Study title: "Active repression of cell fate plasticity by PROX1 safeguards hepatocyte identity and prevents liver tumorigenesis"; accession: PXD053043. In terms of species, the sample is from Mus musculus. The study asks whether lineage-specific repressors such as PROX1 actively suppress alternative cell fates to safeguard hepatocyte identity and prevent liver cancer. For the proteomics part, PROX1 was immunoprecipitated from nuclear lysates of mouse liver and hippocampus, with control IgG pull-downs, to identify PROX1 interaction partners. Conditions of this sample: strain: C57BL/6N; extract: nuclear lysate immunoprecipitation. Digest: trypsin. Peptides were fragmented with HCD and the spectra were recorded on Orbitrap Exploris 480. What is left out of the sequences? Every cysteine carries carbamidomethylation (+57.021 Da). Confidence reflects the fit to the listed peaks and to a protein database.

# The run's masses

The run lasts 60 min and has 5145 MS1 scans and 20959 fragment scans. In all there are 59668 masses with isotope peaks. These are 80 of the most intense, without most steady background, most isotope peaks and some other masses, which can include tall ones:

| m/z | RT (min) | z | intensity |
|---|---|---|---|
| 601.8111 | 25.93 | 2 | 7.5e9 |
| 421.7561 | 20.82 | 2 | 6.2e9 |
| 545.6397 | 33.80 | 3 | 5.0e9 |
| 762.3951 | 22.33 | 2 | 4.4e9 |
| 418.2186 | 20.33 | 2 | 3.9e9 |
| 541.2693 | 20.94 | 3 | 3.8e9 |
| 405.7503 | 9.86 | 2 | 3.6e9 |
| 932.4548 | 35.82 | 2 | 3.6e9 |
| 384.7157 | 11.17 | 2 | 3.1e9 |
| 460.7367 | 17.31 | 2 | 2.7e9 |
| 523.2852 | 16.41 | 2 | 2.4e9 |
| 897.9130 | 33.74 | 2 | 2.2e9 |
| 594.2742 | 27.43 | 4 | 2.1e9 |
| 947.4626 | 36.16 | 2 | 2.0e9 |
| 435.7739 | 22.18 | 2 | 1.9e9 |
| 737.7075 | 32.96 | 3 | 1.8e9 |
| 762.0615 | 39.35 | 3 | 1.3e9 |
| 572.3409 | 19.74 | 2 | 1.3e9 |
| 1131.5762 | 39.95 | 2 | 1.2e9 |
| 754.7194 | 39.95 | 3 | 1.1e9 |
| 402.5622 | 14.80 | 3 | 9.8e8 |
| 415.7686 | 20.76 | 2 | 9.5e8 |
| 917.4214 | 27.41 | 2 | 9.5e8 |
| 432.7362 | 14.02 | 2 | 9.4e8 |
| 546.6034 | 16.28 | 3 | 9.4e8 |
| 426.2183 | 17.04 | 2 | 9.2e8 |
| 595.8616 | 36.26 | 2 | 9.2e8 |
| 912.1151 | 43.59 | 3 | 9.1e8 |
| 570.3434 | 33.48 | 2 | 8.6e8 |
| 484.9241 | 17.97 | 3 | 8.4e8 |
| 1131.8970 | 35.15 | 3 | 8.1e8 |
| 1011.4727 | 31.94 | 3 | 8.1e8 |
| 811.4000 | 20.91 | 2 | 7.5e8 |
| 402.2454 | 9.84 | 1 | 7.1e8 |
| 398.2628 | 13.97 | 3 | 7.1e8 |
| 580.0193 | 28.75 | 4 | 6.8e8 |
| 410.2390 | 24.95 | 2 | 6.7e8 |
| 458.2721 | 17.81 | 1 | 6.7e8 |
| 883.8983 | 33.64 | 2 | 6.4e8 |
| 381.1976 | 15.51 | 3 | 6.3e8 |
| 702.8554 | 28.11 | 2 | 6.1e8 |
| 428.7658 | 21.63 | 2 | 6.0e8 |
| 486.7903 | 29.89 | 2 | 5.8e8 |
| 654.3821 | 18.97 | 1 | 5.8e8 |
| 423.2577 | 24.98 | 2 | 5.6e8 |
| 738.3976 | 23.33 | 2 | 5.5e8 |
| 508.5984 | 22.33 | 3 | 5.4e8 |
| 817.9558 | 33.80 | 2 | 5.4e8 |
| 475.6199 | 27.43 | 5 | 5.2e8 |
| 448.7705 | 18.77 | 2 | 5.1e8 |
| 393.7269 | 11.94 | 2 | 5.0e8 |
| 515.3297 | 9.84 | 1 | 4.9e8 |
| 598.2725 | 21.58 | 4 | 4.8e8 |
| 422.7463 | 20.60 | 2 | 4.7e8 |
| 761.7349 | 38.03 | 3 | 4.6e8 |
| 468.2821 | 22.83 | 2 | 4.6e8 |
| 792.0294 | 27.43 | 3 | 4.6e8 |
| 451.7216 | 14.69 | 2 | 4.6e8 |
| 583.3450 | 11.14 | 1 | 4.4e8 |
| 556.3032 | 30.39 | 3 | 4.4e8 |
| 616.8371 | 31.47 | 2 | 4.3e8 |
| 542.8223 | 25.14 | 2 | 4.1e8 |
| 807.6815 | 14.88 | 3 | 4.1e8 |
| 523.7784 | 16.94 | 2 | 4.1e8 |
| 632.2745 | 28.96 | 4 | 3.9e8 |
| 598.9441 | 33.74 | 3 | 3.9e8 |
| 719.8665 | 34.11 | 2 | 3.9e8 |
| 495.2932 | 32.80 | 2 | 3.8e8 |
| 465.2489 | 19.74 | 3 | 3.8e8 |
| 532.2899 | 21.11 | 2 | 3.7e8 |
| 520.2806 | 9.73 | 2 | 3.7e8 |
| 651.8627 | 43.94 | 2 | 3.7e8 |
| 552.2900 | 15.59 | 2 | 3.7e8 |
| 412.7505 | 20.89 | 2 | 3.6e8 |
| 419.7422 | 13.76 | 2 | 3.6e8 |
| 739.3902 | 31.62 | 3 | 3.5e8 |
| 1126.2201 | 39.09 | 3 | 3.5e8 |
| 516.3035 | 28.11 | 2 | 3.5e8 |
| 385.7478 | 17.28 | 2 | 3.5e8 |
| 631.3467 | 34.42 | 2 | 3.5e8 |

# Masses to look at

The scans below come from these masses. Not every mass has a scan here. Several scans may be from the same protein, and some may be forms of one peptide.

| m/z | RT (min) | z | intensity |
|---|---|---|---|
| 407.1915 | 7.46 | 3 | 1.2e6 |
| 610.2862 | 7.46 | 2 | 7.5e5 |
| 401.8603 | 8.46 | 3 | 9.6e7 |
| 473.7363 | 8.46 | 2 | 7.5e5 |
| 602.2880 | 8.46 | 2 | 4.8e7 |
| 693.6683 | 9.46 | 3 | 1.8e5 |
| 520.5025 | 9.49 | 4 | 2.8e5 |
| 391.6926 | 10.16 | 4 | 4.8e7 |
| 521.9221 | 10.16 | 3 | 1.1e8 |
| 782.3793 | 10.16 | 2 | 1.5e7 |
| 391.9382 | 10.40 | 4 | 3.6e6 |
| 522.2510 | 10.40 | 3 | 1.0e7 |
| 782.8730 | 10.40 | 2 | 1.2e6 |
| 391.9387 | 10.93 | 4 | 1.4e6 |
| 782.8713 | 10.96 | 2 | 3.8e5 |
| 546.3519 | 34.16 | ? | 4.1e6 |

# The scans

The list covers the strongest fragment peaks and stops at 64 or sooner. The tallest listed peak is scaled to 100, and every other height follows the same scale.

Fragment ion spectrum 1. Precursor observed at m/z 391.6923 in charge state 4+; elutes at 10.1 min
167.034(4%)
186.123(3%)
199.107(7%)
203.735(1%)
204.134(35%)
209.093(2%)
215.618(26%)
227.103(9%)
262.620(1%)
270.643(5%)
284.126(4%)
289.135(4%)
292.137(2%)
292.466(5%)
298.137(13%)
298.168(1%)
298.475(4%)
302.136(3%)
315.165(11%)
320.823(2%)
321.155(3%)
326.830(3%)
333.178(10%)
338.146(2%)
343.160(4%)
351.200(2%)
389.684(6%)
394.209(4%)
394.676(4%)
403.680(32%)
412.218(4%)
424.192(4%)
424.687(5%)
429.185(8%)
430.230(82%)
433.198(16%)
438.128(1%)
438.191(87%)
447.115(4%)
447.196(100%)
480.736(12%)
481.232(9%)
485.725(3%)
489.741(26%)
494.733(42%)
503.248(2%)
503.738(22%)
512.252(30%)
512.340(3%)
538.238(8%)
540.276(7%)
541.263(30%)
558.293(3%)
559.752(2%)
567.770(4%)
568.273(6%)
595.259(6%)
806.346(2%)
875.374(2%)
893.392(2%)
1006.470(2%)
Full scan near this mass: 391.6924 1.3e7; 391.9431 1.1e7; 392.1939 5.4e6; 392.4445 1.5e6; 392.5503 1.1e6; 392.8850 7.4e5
Explained peaks:
447.196: b8++
438.191: b8-H2O++
430.230: y4
494.733: b9-H2O++
204.134: y2
403.680: b7++
541.263: y5-NH3
215.618: y4++
503.738: b9++
298.137: b5++
315.165: y3-H2O
333.178: y3
227.103: internal PE
538.238: b4
540.276: y5-H2O
199.107: internal PE-CO
595.259: b5
568.273: b10++ M+1
270.643: y5-H2O++
394.676: b7-H2O++
284.126: internal PEG
567.770: b10++
412.218: y4-H2O
186.123: y2-H2O
558.293: y5
893.392: b8
875.374: b8-H2O
209.093: internal PE-H2O
806.346: b7
1006.470: b9
338.146: b6-NH3++
Peptide candidates:
#1 ERDHGPNSLQPEGK | 0.99

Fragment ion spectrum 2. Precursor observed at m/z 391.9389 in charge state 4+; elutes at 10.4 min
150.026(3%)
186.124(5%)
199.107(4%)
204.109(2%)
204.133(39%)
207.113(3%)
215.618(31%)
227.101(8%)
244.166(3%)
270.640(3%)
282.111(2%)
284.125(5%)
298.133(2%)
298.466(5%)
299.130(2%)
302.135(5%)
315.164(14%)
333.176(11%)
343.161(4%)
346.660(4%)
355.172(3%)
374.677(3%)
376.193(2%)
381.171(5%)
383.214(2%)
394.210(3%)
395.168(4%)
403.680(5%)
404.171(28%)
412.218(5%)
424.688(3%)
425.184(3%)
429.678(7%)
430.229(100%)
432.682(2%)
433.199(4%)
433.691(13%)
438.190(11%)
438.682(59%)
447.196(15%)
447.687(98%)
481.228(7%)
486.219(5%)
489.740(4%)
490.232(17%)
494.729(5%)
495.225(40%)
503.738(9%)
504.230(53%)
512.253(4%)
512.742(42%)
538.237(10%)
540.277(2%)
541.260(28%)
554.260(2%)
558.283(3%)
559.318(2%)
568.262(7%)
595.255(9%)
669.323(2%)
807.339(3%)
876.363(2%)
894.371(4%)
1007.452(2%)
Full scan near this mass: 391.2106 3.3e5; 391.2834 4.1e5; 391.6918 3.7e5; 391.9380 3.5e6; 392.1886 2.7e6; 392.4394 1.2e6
Against scan 1, this peptide measures about 0.99 Da heavier. The peaks in common include scan 1's b4, b5, b5++, y2, y3, y4, y4++ and y5. Moved by the same mass, divided by the ion's charge: scan 1's b7 to 807.339, b7++ to 404.171, b8 to 894.371, b8++ to 447.687, b9 to 1007.452.
Explained peaks:
430.229: y4
447.687: b8++
438.682: b8-H2O++
504.230: b9++
495.225: b9-H2O++
204.133: y2
215.618: y4++
541.260: y5-NH3
404.171: b7++
315.164: y3-H2O
333.176: y3
538.237: b4
595.255: b5
227.101: internal PE
568.262: b10++
284.125: internal PEG
186.124: y2-H2O
412.218: y4-H2O
199.107: internal PE-CO
894.371: b8
395.168: b7-H2O++
346.660: b6++
270.640: y5-H2O++
558.283: y5
807.339: b7
876.363: b8-H2O
298.133: b5++
1007.452: b9
540.277: y5-H2O
Peptide candidates:
#1 ERDHGPN[Deamidated]SLQPEGK | 0.98

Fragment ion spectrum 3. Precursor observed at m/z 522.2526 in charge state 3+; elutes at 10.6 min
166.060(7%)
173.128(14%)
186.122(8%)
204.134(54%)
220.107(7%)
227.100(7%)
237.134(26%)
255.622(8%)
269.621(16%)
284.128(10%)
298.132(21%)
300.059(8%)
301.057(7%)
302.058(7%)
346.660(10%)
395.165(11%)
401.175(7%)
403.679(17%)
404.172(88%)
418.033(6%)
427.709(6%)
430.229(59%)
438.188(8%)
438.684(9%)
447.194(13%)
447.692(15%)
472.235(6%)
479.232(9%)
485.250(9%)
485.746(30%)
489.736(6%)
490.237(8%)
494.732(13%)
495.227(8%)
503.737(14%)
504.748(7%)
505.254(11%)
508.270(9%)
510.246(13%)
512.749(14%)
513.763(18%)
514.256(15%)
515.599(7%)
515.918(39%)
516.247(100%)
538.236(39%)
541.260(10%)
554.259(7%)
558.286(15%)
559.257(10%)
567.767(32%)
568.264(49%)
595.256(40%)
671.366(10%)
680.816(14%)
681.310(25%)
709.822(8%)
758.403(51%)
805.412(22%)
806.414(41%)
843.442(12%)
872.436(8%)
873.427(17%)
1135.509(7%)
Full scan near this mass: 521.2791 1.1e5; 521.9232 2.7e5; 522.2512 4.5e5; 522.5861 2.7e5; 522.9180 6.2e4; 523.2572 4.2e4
The same neutral mass as scan 2, at another charge and at about the same time. Shared peaks include that scan's b5++, b6++, b7++, b8++, b10++, y2, y4 and y5.
Explained peaks:
516.247: precursor-H2O+++
404.172: b7++
430.229: y4
204.134: y2
758.403: y7
568.264: b10++
595.256: b5
538.236: b4
485.746: y9++
681.310: b12++
298.132: b5++
873.427: y8
269.621: b4++
447.692: b8++
514.256: y10++
558.286: y5
395.165: b7-H2O++
505.254: y10-H2O++
346.660: b6++
559.257: b10-H2O++
541.260: y5-NH3
671.366: y6
479.232: y13+++
438.684: b8-H2O++
186.122: y2-H2O
709.822: b13++
495.227: b9-H2O++
401.175: b3
1135.509: b10
Peptide candidates:
#1 ERDHGPN[Deamidated]SLQPEGK | 0.90
#2 ERDHGPNSLQPEGK with an M+1 precursor | 0.05
Either deamidation, or the instrument picked a heavier isotope.

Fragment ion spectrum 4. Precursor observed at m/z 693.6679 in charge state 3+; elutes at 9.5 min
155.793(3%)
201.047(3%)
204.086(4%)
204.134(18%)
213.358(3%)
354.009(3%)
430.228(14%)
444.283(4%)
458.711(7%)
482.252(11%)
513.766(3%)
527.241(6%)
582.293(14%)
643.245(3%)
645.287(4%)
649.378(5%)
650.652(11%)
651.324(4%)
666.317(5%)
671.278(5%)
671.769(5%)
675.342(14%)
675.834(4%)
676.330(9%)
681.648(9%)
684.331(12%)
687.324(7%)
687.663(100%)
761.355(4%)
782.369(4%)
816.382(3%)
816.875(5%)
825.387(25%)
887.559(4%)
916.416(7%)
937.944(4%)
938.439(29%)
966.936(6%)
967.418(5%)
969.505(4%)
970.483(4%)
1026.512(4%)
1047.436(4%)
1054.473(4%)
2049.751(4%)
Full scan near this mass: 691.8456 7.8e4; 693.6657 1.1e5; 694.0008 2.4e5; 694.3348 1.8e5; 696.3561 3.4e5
Relative to scan 1, the neutral mass is about 515.24 Da heavier. Recurring here: scan 1's y2 and y4. Moved by the same mass, divided by the ion's charge: scan 1's b9++ to 761.355 (b14++ here), b10++ to 825.387 (b15++ here).
Explained peaks:
687.663: precursor-H2O+++
938.439: b17++
825.387: b15++
204.134: y2
582.293: y11++
430.228: y4
650.652: y18+++
916.416: b8
458.711: b8++
966.936: b18++
527.241: b9++
816.875: b15-NH3++
1026.512: y10
761.355: b14++
782.369: y14++
969.505: y9
645.287: b6
816.382: b15-H2O++
513.766: y10++
Peptide candidates:
#1 EGSNKERDHGPNSLQPEGK | 0.99

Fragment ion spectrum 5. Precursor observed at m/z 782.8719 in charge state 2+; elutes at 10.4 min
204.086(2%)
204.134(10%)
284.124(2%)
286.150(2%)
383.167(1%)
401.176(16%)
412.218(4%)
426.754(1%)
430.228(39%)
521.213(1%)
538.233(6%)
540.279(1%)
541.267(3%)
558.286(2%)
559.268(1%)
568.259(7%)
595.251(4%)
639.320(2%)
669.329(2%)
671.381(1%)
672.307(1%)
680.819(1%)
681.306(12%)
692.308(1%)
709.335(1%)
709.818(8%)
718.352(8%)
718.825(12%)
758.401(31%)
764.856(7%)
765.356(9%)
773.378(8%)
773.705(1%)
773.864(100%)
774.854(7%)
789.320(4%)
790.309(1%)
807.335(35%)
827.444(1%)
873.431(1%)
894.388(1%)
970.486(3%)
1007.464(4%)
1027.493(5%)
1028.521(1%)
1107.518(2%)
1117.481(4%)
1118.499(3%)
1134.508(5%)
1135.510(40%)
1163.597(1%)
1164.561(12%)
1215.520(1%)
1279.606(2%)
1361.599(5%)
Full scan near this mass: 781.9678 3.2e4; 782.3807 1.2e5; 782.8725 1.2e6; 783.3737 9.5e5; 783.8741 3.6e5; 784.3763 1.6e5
The same neutral mass as scan 2, in a different charge state and at about the same time. Recurring here: that scan's b4, b5, b7, b9, b10++, y2, y4 and y5.
Explained peaks:
773.864: precursor-H2O++
1135.510: b10
430.228: y4
807.335: b7
758.401: y7
401.176: b3
1164.561: y11
681.306: b12++
204.134: y2
718.352: y13++
709.818: b13++
568.259: b10++
538.233: b4
1361.599: b12
1027.493: y10
789.320: b7-H2O
595.251: b5
412.218: y4-H2O
1007.464: b9
970.486: y9
541.267: y5-NH3
558.286: y5
284.124: internal PEG
1107.518: a10
286.150: b2
383.167: b3-H2O
873.431: y8
709.335: y13-H2O++
672.307: b12-H2O++
1215.520: b11-NH3
521.213: b4-NH3
692.308: b6
540.279: y5-H2O
790.309: b7-NH3
Peptide candidates:
#1 ERDHGPN[Deamidated]SLQPEGK | 0.99

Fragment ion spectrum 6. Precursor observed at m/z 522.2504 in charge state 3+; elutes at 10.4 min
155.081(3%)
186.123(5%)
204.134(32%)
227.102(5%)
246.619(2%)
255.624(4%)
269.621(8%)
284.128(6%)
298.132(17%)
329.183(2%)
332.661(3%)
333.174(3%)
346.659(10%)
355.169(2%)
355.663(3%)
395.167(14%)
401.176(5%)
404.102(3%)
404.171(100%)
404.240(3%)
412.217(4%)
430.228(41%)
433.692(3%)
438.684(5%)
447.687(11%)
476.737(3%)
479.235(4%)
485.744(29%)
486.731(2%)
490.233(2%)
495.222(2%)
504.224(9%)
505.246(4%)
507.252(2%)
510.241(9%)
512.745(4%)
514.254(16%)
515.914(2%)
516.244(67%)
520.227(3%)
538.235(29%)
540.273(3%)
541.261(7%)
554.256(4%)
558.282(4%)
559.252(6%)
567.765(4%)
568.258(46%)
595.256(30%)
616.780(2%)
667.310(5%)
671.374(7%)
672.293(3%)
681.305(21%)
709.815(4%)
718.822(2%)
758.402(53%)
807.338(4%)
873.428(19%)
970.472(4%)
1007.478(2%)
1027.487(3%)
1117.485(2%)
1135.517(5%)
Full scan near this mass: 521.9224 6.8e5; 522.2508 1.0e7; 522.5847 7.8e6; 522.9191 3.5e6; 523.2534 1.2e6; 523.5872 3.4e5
Same neutral mass as scan 5, in a different charge state and at about the same time. Recurring here: scan 5's b12++, b13++, y2, y4, y5, y7, y8 and y9.
Explained peaks:
404.171: b7++
516.244: precursor-H2O+++
758.402: y7
568.258: b10++
430.228: y4
204.134: y2
595.256: b5
485.744: y9++
538.235: b4
681.305: b12++
873.428: y8
298.132: b5++
514.254: y10++
395.167: b7-H2O++
447.687: b8++
346.659: b6++
510.241: a4
504.224: b9++
269.621: b4++
541.261: y5-NH3
671.374: y6
559.252: b10-H2O++
401.176: b3
1135.517: b10
438.684: b8-H2O++
227.102: internal PE
186.123: y2-H2O
709.815: b13++
807.338: b7
970.472: y9
558.282: y5
412.217: y4-H2O
479.235: y13+++
505.246: y10-H2O++
540.273: y5-H2O
155.081: internal GP
520.227: b4-H2O
333.174: y3
476.737: y9-H2O++
495.222: b9-H2O++
616.780: b11++
329.183: internal SLQ
Peptide candidates:
#1 ERDHGPN[Deamidated]SLQPEGK | 0.99

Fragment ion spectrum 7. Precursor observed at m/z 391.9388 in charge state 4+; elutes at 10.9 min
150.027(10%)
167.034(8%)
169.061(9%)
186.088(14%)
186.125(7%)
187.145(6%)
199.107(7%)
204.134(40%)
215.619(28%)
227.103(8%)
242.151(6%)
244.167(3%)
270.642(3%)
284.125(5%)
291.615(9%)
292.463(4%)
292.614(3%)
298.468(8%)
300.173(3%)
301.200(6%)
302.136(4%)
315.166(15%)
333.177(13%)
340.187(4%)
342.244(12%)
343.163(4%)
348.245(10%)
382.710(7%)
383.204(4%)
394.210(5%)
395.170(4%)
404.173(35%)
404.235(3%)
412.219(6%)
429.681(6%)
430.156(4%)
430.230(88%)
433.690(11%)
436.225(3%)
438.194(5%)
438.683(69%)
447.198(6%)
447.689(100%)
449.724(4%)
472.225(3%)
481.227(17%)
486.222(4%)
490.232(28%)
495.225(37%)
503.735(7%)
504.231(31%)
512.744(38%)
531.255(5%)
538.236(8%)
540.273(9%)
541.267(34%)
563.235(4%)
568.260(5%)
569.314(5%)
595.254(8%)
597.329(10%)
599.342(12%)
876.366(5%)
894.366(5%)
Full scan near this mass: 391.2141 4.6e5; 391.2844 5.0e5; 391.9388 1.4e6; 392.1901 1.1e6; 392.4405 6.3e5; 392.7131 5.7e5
Same precursor as scan 2. Shared peaks include that scan's b8, b8++, b9++, b10++, y2, y3, y4 and y4++.
Explained peaks:
447.689: b8++
430.230: y4
438.683: b8-H2O++
204.134: y2
495.225: b9-H2O++
404.173: b7++
541.267: y5-NH3
504.231: b9++
215.619: y4++
315.166: y3-H2O
333.177: y3
540.273: y5-H2O
227.103: internal PE
595.254: b5
538.236: b4
199.107: internal PE-CO
186.125: y2-H2O
412.219: y4-H2O
242.151: internal LQ
876.366: b8-H2O
568.260: b10++
284.125: internal PEG
894.366: b8
395.170: b7-H2O++
270.642: y5-H2O++
Peptide candidates:
#1 ERDHGPN[Deamidated]SLQPEGK | 0.95

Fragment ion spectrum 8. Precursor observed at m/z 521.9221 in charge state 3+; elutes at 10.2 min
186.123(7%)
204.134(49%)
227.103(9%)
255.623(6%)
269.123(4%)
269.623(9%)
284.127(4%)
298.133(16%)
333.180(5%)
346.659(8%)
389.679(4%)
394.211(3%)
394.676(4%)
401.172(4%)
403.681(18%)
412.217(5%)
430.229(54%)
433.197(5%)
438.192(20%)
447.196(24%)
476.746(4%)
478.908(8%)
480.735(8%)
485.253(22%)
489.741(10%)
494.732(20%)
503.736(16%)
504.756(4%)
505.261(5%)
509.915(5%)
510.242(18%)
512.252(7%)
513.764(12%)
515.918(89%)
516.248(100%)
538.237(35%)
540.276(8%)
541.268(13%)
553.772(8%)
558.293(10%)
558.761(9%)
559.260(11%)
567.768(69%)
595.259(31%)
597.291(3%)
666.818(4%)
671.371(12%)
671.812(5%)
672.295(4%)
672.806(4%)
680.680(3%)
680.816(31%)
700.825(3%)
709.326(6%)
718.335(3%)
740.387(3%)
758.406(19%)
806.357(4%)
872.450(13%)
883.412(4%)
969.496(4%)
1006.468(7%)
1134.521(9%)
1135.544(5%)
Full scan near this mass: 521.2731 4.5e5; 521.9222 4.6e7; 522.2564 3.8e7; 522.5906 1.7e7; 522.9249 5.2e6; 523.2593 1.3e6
Same neutral mass as scan 1, at another charge and at about the same time. Shared peaks include that scan's b8++, b9, b9++, b10++, y2, y3, y4 and y5.
Explained peaks:
516.248: precursor-NH3+++
515.918: precursor-H2O+++
567.768: b10++
430.229: y4
204.134: y2
538.237: b4
595.259: b5
680.816: b12++
447.196: b8++
485.253: y9++
494.732: b9-H2O++
438.192: b8-H2O++
758.406: y7
403.681: b7++
510.242: a4
503.736: b9++
298.133: b5++
872.450: y8
541.268: y5-NH3
513.764: y10++
671.371: y6
559.260: b10-NH3++
558.293: y5
269.623: b4++
227.103: internal PE
558.761: b10-H2O++
1134.521: b10
478.908: y13+++
540.276: y5-H2O
346.659: b6++
1006.468: b9
186.123: y2-H2O
709.326: b13++
412.217: y4-H2O
333.180: y3
671.812: b12-H2O++
806.357: b7
969.496: y9
269.123: b2-NH3
672.295: b12-NH3++
504.756: y10-H2O++
394.676: b7-H2O++
476.746: y9-NH3++
740.387: y7-H2O
Peptide candidates:
#1 ERDHGPNSLQPEGK | 0.99

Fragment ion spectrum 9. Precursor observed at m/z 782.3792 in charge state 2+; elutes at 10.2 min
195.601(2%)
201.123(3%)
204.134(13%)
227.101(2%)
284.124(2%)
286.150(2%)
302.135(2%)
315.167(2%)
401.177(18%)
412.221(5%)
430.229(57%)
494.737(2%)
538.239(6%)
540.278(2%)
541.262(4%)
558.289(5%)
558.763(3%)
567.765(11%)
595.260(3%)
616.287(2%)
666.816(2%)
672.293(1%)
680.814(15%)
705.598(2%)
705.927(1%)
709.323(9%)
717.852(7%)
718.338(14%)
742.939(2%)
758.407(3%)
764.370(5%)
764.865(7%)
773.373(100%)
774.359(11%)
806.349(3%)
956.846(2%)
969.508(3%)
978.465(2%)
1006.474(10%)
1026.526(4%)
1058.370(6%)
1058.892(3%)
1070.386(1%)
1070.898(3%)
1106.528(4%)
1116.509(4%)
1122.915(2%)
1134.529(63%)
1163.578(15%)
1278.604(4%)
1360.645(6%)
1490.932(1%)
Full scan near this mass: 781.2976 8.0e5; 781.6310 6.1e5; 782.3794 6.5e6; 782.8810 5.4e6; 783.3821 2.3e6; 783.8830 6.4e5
Same neutral mass as scan 8, in a different charge state and at about the same time. Recurring here: scan 8's b10++, b12++, b13++, y2, y4, y5, y7 and y9.
Explained peaks:
773.373: precursor-H2O++
1134.529: b10
430.229: y4
401.177: b3
680.814: b12++
1163.578: y11
204.134: y2
567.765: b10++
1006.474: b9
709.323: b13++
717.852: y13++
1360.645: b12
538.239: b4
412.221: y4-H2O
558.289: y5
1026.526: y10
541.262: y5-NH3
1106.528: a10
1278.604: y12
1116.509: b10-H2O
969.508: y9
806.349: b7
201.123: internal SL
595.260: b5
758.407: y7
558.763: b10-H2O++
540.278: y5-H2O
284.124: internal PEG
227.101: internal PE
616.287: b11++
315.167: y3-H2O
286.150: b2
494.737: b9-H2O++
672.293: b12-NH3++
Peptide candidates:
#1 ERDHGPNSLQPEGK | 0.99

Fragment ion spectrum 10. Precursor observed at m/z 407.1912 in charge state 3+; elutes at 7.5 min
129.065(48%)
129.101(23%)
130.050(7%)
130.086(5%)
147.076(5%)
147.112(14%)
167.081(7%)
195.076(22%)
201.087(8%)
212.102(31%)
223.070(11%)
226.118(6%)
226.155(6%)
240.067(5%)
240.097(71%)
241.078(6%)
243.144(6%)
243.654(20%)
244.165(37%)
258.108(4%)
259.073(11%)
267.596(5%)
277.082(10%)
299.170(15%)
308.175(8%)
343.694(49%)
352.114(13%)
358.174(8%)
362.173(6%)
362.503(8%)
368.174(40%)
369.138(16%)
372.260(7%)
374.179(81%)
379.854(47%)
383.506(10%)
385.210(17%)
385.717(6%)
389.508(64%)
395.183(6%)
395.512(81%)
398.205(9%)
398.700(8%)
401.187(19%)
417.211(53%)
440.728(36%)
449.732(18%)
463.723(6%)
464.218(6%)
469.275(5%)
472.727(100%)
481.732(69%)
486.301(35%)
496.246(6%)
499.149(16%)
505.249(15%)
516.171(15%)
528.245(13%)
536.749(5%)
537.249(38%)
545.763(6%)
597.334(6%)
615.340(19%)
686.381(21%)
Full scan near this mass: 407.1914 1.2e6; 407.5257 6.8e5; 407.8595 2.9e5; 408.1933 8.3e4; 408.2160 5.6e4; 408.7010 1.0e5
Explained peaks:
472.727: y8-H2O++
240.097: b2-H2O
481.732: y8++
417.211: y7++
343.694: y6++
537.249: y9-NH3++
244.165: y2
486.301: y4
129.101: y1-H2O
686.381: y6
243.654: y4++
615.340: y5
401.187: precursor-H2O+++
449.732: y8-CH4SO++
385.210: y7-CH4SO++
369.138: b3-H2O
299.170: y5-H2O++
516.171: b4-H2O
147.112: y1
259.073: internal EM[Oxidation]-H2O
277.082: internal EM[Oxidation]
201.087: internal AE
308.175: y5++
372.260: y3
243.144: internal NK
226.155: y2-H2O
545.763: y9++
241.078: b2-NH3
597.334: y5-H2O
130.086: y1-NH3
469.275: y4-NH3
258.108: b2
Peptide candidates:
#1 EQEM[Oxidation]AENKPK | 0.99

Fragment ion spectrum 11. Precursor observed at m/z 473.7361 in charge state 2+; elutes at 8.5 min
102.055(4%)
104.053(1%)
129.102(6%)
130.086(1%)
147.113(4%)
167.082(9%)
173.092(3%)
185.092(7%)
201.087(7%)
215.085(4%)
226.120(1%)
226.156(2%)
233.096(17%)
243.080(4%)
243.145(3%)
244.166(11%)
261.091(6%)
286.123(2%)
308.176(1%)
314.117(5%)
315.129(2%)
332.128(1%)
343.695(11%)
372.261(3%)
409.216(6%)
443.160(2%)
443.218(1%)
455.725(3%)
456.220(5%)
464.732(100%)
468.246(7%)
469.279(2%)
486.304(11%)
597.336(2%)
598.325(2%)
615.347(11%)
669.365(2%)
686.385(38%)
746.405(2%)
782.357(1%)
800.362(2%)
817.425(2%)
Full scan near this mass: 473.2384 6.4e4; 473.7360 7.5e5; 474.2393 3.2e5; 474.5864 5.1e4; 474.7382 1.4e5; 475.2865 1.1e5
Compared with scan 10, the neutral mass is about 273.09 Da lighter. The peaks in common include scan 10's y1, y2, y3, y4, y5, y5++, y6 and y6++. Moved by the same mass, divided by the ion's charge: scan 10's y9++ to 409.216 (y7++ here).
Explained peaks:
464.732: precursor-H2O++
686.385: y6
233.096: a2
615.347: y5
343.695: y6++
244.166: y2
486.304: y4
201.087: internal AE
261.091: b2
409.216: y7++
129.102: y1-H2O
314.117: b3-H2O
243.080: b2-H2O
102.055: a1
147.113: y1
372.261: y3
243.145: internal NK
173.092: internal AE-CO
597.336: y5-H2O
817.425: y7
226.156: y2-H2O
598.325: y5-NH3
443.160: b4-H2O
469.279: y4-NH3
800.362: b7
315.129: internal AEN
104.053: Imm-M
332.128: b3
130.086: y1-NH3
782.357: b7-H2O
308.176: y5++
Peptide candidates:
#1 EMAENKPK | 0.99

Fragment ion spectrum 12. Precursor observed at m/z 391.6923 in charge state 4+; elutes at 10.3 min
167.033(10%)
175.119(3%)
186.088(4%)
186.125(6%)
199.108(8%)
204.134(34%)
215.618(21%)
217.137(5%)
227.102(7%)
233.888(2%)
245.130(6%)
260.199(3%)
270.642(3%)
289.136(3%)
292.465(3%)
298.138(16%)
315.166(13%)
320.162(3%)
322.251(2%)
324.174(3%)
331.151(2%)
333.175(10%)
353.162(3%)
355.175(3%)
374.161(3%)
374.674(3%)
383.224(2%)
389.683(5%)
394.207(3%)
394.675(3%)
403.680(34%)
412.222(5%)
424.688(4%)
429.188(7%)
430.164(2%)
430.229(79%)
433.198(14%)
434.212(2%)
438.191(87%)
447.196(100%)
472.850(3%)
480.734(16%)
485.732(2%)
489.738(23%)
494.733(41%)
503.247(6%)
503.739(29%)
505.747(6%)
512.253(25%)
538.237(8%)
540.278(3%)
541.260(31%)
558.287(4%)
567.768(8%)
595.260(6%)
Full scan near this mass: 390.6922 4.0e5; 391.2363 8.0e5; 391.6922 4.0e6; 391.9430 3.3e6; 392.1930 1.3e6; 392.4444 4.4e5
Same precursor as scan 1 and at about the same time. Recurring here: scan 1's b8++, b9++, b10++, y2, y3, y4, y4++ and y5.
Explained peaks:
447.196: b8++
438.191: b8-H2O++
430.229: y4
494.733: b9-H2O++
204.134: y2
403.680: b7++
541.260: y5-NH3
503.739: b9++
215.618: y4++
315.166: y3-H2O
333.175: y3
538.237: b4
567.768: b10++
199.108: internal PE-CO
227.102: internal PE
186.125: y2-H2O
595.260: b5
412.222: y4-H2O
558.287: y5
270.642: y5-H2O++
394.675: b7-H2O++
540.278: y5-H2O
Peptide candidates:
#1 ERDHGPNSLQPEGK | 0.99

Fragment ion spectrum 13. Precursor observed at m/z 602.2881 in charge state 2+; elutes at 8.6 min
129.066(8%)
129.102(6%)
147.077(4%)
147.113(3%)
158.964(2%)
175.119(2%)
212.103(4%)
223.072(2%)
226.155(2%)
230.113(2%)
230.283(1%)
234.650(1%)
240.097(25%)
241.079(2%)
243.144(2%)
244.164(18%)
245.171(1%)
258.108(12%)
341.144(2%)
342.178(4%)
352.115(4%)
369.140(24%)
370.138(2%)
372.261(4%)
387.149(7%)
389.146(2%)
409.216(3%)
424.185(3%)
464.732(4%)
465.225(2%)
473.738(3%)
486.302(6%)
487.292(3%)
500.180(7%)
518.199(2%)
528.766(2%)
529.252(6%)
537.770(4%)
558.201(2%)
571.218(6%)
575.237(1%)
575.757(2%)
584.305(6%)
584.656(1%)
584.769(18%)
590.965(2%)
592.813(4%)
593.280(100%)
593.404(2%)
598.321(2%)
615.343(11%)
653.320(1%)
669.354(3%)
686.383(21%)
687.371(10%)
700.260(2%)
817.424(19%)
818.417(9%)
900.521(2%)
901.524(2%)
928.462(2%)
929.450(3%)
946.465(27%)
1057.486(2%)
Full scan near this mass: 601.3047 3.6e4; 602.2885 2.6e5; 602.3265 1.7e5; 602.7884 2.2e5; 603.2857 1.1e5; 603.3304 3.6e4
Compared with scan 10, this peptide measures about 15.99 Da lighter. The peaks in common include that scan's b2, y1, y2, y3, y4, y5 and y6. Shifted by that mass, divided by the ion's charge: scan 10's y7++ to 409.216, y8++ to 473.738, y9++ to 537.770.
Explained peaks:
593.280: precursor-H2O++
946.465: y8
240.097: b2-H2O
369.140: b3-H2O
686.383: y6
817.424: y7
244.164: y2
258.108: b2
615.343: y5
500.180: b4-H2O
387.149: b3
486.302: y4
529.252: y9-NH3++
129.102: y1-H2O
571.218: b5-H2O
537.770: y9++
464.732: y8-H2O++
372.261: y3
147.113: y1
473.738: y8++
929.450: y8-NH3
409.216: y7++
669.354: y6-NH3
465.225: y8-NH3++
528.766: y9-H2O++
598.321: y5-NH3
700.260: b6-H2O
241.079: b2-NH3
230.113: a2
243.144: internal NK
928.462: y8-H2O
226.155: y2-H2O
518.199: b4
1057.486: y9-NH3
389.146: internal QEM
Peptide candidates:
#1 EQEMAENKPK | 0.99

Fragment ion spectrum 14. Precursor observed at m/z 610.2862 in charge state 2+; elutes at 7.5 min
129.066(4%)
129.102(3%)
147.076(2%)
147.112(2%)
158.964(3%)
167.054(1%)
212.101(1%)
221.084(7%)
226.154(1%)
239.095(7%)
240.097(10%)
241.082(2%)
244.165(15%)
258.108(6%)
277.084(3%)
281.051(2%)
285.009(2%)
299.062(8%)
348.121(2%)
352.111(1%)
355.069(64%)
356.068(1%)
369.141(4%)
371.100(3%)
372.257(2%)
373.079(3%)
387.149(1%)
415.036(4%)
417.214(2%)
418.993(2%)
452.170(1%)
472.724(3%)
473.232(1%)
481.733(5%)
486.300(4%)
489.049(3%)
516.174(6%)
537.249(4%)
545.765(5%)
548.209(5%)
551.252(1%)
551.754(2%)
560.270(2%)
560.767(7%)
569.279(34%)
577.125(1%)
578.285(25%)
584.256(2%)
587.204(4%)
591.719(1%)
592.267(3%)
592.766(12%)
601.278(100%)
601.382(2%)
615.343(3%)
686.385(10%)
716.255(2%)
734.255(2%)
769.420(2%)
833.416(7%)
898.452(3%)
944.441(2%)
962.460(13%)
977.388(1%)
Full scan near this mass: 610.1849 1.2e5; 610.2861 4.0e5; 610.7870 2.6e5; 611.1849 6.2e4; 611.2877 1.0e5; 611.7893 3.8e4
The same neutral mass as scan 10, at another charge and at about the same time. Recurring here: scan 10's y2, y3, y4, y5, y6, y7++, y8++ and y9++.
Explained peaks:
601.278: precursor-H2O++
578.285: precursor-CH4SO++
244.165: y2
962.460: y8
686.385: y6
240.097: b2-H2O
833.416: y7
516.174: b4-H2O
258.108: b2
481.733: y8++
545.765: y9++
486.300: y4
369.141: b3-H2O
537.249: y9-NH3++
587.204: b5-H2O
129.102: y1-H2O
472.724: y8-H2O++
615.343: y5
277.084: internal EM[Oxidation]
372.257: y3
417.214: y7++
769.420: y7-CH4SO
716.255: b6-H2O
348.121: internal EM[Oxidation]A
147.112: y1
241.082: b2-NH3
944.441: y8-H2O
734.255: b6
387.149: b3
226.154: y2-H2O
Peptide candidates:
#1 EQEM[Oxidation]AENKPK | 0.99

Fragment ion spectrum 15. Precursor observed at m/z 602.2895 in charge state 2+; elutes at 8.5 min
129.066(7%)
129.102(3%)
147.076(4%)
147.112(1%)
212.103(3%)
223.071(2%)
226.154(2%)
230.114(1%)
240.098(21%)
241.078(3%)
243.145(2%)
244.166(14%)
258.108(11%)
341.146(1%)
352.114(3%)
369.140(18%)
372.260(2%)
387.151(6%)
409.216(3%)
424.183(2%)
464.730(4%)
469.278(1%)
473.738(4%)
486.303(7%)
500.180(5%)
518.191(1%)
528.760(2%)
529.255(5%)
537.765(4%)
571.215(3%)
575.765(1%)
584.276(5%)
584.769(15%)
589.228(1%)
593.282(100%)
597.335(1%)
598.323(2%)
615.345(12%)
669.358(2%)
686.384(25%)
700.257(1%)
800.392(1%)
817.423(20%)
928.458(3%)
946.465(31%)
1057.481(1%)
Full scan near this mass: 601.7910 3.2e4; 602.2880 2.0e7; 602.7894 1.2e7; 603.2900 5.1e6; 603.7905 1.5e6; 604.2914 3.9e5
The same precursor as scan 13 and at about the same time. Recurring here: scan 13's y4, y5, y6, y7, y7++, y8, y8++ and y9++.
Explained peaks:
593.282: precursor-H2O++
946.465: y8
686.384: y6
240.098: b2-H2O
817.423: y7
369.140: b3-H2O
244.166: y2
615.345: y5
258.108: b2
486.303: y4
387.151: b3
500.180: b4-H2O
529.255: y9-NH3++
537.765: y9++
473.738: y8++
464.730: y8-H2O++
409.216: y7++
571.215: b5-H2O
928.458: y8-H2O
129.102: y1-H2O
372.260: y3
528.760: y9-H2O++
243.145: internal NK
226.154: y2-H2O
669.358: y6-NH3
598.323: y5-NH3
597.335: y5-H2O
147.112: y1
800.392: y7-NH3
700.257: b6-H2O
469.278: y4-NH3
589.228: b5
230.114: a2
518.191: b4
Peptide candidates:
#1 EQEMAENKPK | 0.99

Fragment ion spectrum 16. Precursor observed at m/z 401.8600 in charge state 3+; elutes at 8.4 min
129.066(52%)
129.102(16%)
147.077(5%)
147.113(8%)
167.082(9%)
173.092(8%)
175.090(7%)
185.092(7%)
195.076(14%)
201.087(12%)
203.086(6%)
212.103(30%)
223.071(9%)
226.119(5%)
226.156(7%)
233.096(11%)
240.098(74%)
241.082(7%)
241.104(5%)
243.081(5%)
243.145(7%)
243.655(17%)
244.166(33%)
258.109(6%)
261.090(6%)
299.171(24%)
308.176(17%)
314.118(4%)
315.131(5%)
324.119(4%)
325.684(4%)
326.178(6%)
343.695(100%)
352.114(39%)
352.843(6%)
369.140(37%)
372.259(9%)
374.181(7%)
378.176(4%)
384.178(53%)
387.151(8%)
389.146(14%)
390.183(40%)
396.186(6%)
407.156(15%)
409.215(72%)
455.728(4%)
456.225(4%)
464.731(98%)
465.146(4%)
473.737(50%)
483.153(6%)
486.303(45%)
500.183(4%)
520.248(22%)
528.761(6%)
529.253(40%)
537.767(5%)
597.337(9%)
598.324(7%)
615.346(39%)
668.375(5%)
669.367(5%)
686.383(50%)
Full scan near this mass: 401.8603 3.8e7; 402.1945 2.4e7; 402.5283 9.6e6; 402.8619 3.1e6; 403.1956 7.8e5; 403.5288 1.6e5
The same neutral mass as scan 13, at another charge and at about the same time. Shared peaks include scan 13's y2, y3, y4, y5, y6, y7++, y8++ and y9++.
Explained peaks:
343.695: y6++
464.731: y8-H2O++
240.098: b2-H2O
409.215: y7++
473.737: y8++
686.383: y6
486.303: y4
529.253: y9-NH3++
615.346: y5
369.140: b3-H2O
244.166: y2
299.171: y5-H2O++
308.176: y5++
243.655: y4++
129.102: y1-H2O
389.146: internal QEM
201.087: internal AE
233.096: internal EM-CO
597.337: y5-H2O
372.259: y3
147.113: y1
387.151: b3
173.092: internal AE-CO
175.090: internal MA-CO
241.082: b2-NH3
243.145: internal NK
226.156: y2-H2O
598.324: y5-NH3
528.761: y9-H2O++
396.186: precursor-NH3+++
258.109: b2
203.086: internal MA
261.090: internal EM
243.081: internal EM-H2O
315.131: internal AEN
668.375: y6-H2O
537.767: y9++
500.183: b4-H2O
Peptide candidates:
#1 EQEMAENKPK | 0.99

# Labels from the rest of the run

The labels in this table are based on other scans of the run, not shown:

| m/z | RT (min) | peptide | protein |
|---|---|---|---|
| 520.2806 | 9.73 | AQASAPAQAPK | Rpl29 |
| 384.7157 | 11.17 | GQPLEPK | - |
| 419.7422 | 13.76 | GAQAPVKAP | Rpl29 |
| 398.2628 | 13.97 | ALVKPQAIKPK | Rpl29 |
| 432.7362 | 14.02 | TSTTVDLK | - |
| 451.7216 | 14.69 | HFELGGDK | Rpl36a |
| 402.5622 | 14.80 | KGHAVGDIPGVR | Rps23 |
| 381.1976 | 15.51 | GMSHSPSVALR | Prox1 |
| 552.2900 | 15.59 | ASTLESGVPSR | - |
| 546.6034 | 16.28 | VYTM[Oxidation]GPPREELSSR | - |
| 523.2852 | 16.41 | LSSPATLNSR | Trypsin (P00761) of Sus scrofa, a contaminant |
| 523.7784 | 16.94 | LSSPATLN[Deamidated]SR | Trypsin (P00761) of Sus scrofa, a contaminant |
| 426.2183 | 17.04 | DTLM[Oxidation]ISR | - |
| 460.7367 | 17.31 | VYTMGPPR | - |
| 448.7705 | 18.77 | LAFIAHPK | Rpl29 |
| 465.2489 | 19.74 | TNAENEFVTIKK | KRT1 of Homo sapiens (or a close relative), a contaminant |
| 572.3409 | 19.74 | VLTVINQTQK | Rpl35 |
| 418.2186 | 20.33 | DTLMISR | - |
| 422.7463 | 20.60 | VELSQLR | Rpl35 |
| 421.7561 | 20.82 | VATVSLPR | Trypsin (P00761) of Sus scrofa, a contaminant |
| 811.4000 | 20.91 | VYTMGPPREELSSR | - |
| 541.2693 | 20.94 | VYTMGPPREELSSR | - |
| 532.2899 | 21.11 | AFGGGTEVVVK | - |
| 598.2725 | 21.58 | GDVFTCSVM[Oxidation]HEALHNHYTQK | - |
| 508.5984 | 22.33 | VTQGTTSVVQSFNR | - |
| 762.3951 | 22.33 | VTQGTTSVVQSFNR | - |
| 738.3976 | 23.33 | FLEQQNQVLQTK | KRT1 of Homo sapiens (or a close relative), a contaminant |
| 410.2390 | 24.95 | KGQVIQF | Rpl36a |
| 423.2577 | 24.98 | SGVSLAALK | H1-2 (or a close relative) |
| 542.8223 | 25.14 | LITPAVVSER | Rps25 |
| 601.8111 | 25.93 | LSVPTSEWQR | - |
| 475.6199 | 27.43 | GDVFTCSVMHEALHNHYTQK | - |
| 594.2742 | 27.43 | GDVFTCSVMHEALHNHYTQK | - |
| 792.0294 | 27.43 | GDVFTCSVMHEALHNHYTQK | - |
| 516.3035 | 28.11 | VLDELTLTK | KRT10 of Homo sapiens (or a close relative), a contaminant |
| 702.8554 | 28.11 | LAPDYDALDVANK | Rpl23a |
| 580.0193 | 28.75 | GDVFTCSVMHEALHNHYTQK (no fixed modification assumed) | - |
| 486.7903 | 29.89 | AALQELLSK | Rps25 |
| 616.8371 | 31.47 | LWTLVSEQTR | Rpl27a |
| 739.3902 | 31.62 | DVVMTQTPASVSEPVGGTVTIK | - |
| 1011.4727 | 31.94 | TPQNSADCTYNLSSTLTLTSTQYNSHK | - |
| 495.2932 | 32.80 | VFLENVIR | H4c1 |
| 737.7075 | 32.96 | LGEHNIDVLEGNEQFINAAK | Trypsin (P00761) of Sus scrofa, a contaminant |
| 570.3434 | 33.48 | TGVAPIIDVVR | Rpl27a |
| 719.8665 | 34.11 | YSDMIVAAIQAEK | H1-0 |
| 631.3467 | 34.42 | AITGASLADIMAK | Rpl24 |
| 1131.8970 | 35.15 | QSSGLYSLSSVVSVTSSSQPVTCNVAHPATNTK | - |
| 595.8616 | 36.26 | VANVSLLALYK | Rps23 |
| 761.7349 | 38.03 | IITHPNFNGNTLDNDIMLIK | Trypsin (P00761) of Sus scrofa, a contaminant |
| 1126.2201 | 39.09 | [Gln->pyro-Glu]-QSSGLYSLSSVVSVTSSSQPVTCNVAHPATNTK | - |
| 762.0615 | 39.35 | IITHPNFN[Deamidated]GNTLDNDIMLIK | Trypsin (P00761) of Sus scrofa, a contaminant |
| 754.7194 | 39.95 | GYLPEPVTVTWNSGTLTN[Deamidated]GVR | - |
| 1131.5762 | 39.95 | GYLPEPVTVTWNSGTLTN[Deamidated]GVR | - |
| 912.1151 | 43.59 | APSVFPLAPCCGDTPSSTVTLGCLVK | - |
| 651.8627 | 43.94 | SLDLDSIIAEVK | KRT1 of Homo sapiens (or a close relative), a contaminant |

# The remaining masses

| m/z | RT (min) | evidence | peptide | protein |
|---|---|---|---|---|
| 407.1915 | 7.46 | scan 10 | EQEM[Oxidation]AENKPK | Prox1 |
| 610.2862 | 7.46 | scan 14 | EQEM[Oxidation]AENKPK | Prox1 |
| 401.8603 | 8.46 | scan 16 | EQEMAENKPK | Prox1 |
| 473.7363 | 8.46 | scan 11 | EMAENKPK | Prox1 |
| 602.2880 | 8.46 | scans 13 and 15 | EQEMAENKPK | Prox1 |
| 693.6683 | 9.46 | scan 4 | EGSNKERDHGPNSLQPEGK | Prox1 |
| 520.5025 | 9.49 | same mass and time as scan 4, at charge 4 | EGSNKERDHGPNSLQPEGK | Prox1 |
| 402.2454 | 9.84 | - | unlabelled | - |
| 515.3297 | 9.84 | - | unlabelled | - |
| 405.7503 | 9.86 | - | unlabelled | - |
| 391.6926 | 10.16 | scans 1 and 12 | ERDHGPNSLQPEGK | Prox1 |
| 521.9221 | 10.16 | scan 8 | ERDHGPNSLQPEGK | Prox1 |
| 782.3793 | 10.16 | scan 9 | ERDHGPNSLQPEGK | Prox1 |
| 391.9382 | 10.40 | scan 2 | ERDHGPN[Deamidated]SLQPEGK | Prox1 |
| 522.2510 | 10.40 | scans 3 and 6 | ERDHGPN[Deamidated]SLQPEGK | Prox1 |
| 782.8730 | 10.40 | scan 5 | ERDHGPN[Deamidated]SLQPEGK | Prox1 |
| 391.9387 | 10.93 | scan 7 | ERDHGPN[Deamidated]SLQPEGK | Prox1 |
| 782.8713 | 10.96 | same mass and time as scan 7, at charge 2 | ERDHGPN[Deamidated]SLQPEGK | Prox1 |
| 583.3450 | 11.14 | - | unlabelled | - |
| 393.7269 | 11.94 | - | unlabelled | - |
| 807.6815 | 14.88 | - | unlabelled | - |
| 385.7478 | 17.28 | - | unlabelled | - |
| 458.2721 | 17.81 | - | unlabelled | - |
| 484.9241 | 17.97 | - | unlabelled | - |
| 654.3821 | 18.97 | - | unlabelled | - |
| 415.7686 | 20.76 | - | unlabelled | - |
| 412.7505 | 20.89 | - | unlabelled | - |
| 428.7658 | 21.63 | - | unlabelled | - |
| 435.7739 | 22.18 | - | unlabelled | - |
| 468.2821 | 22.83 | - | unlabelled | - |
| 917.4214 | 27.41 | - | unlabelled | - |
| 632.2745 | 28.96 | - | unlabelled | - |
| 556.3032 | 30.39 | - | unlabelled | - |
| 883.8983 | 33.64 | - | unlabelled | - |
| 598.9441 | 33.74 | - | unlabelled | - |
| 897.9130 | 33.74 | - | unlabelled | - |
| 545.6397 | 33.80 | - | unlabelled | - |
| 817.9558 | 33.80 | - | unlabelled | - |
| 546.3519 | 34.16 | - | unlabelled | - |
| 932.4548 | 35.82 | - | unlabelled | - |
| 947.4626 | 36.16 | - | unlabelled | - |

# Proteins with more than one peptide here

- Scans 1, 2, 3, 4, 5, 6, 7, 8, 9, 10, 11, 12, 13, 14, 15 and 16: 4 peptides of Prospero homeobox protein 1 (Prox1, P48437). These scans cover residues 317-326 and 328-346 of its 737 residues.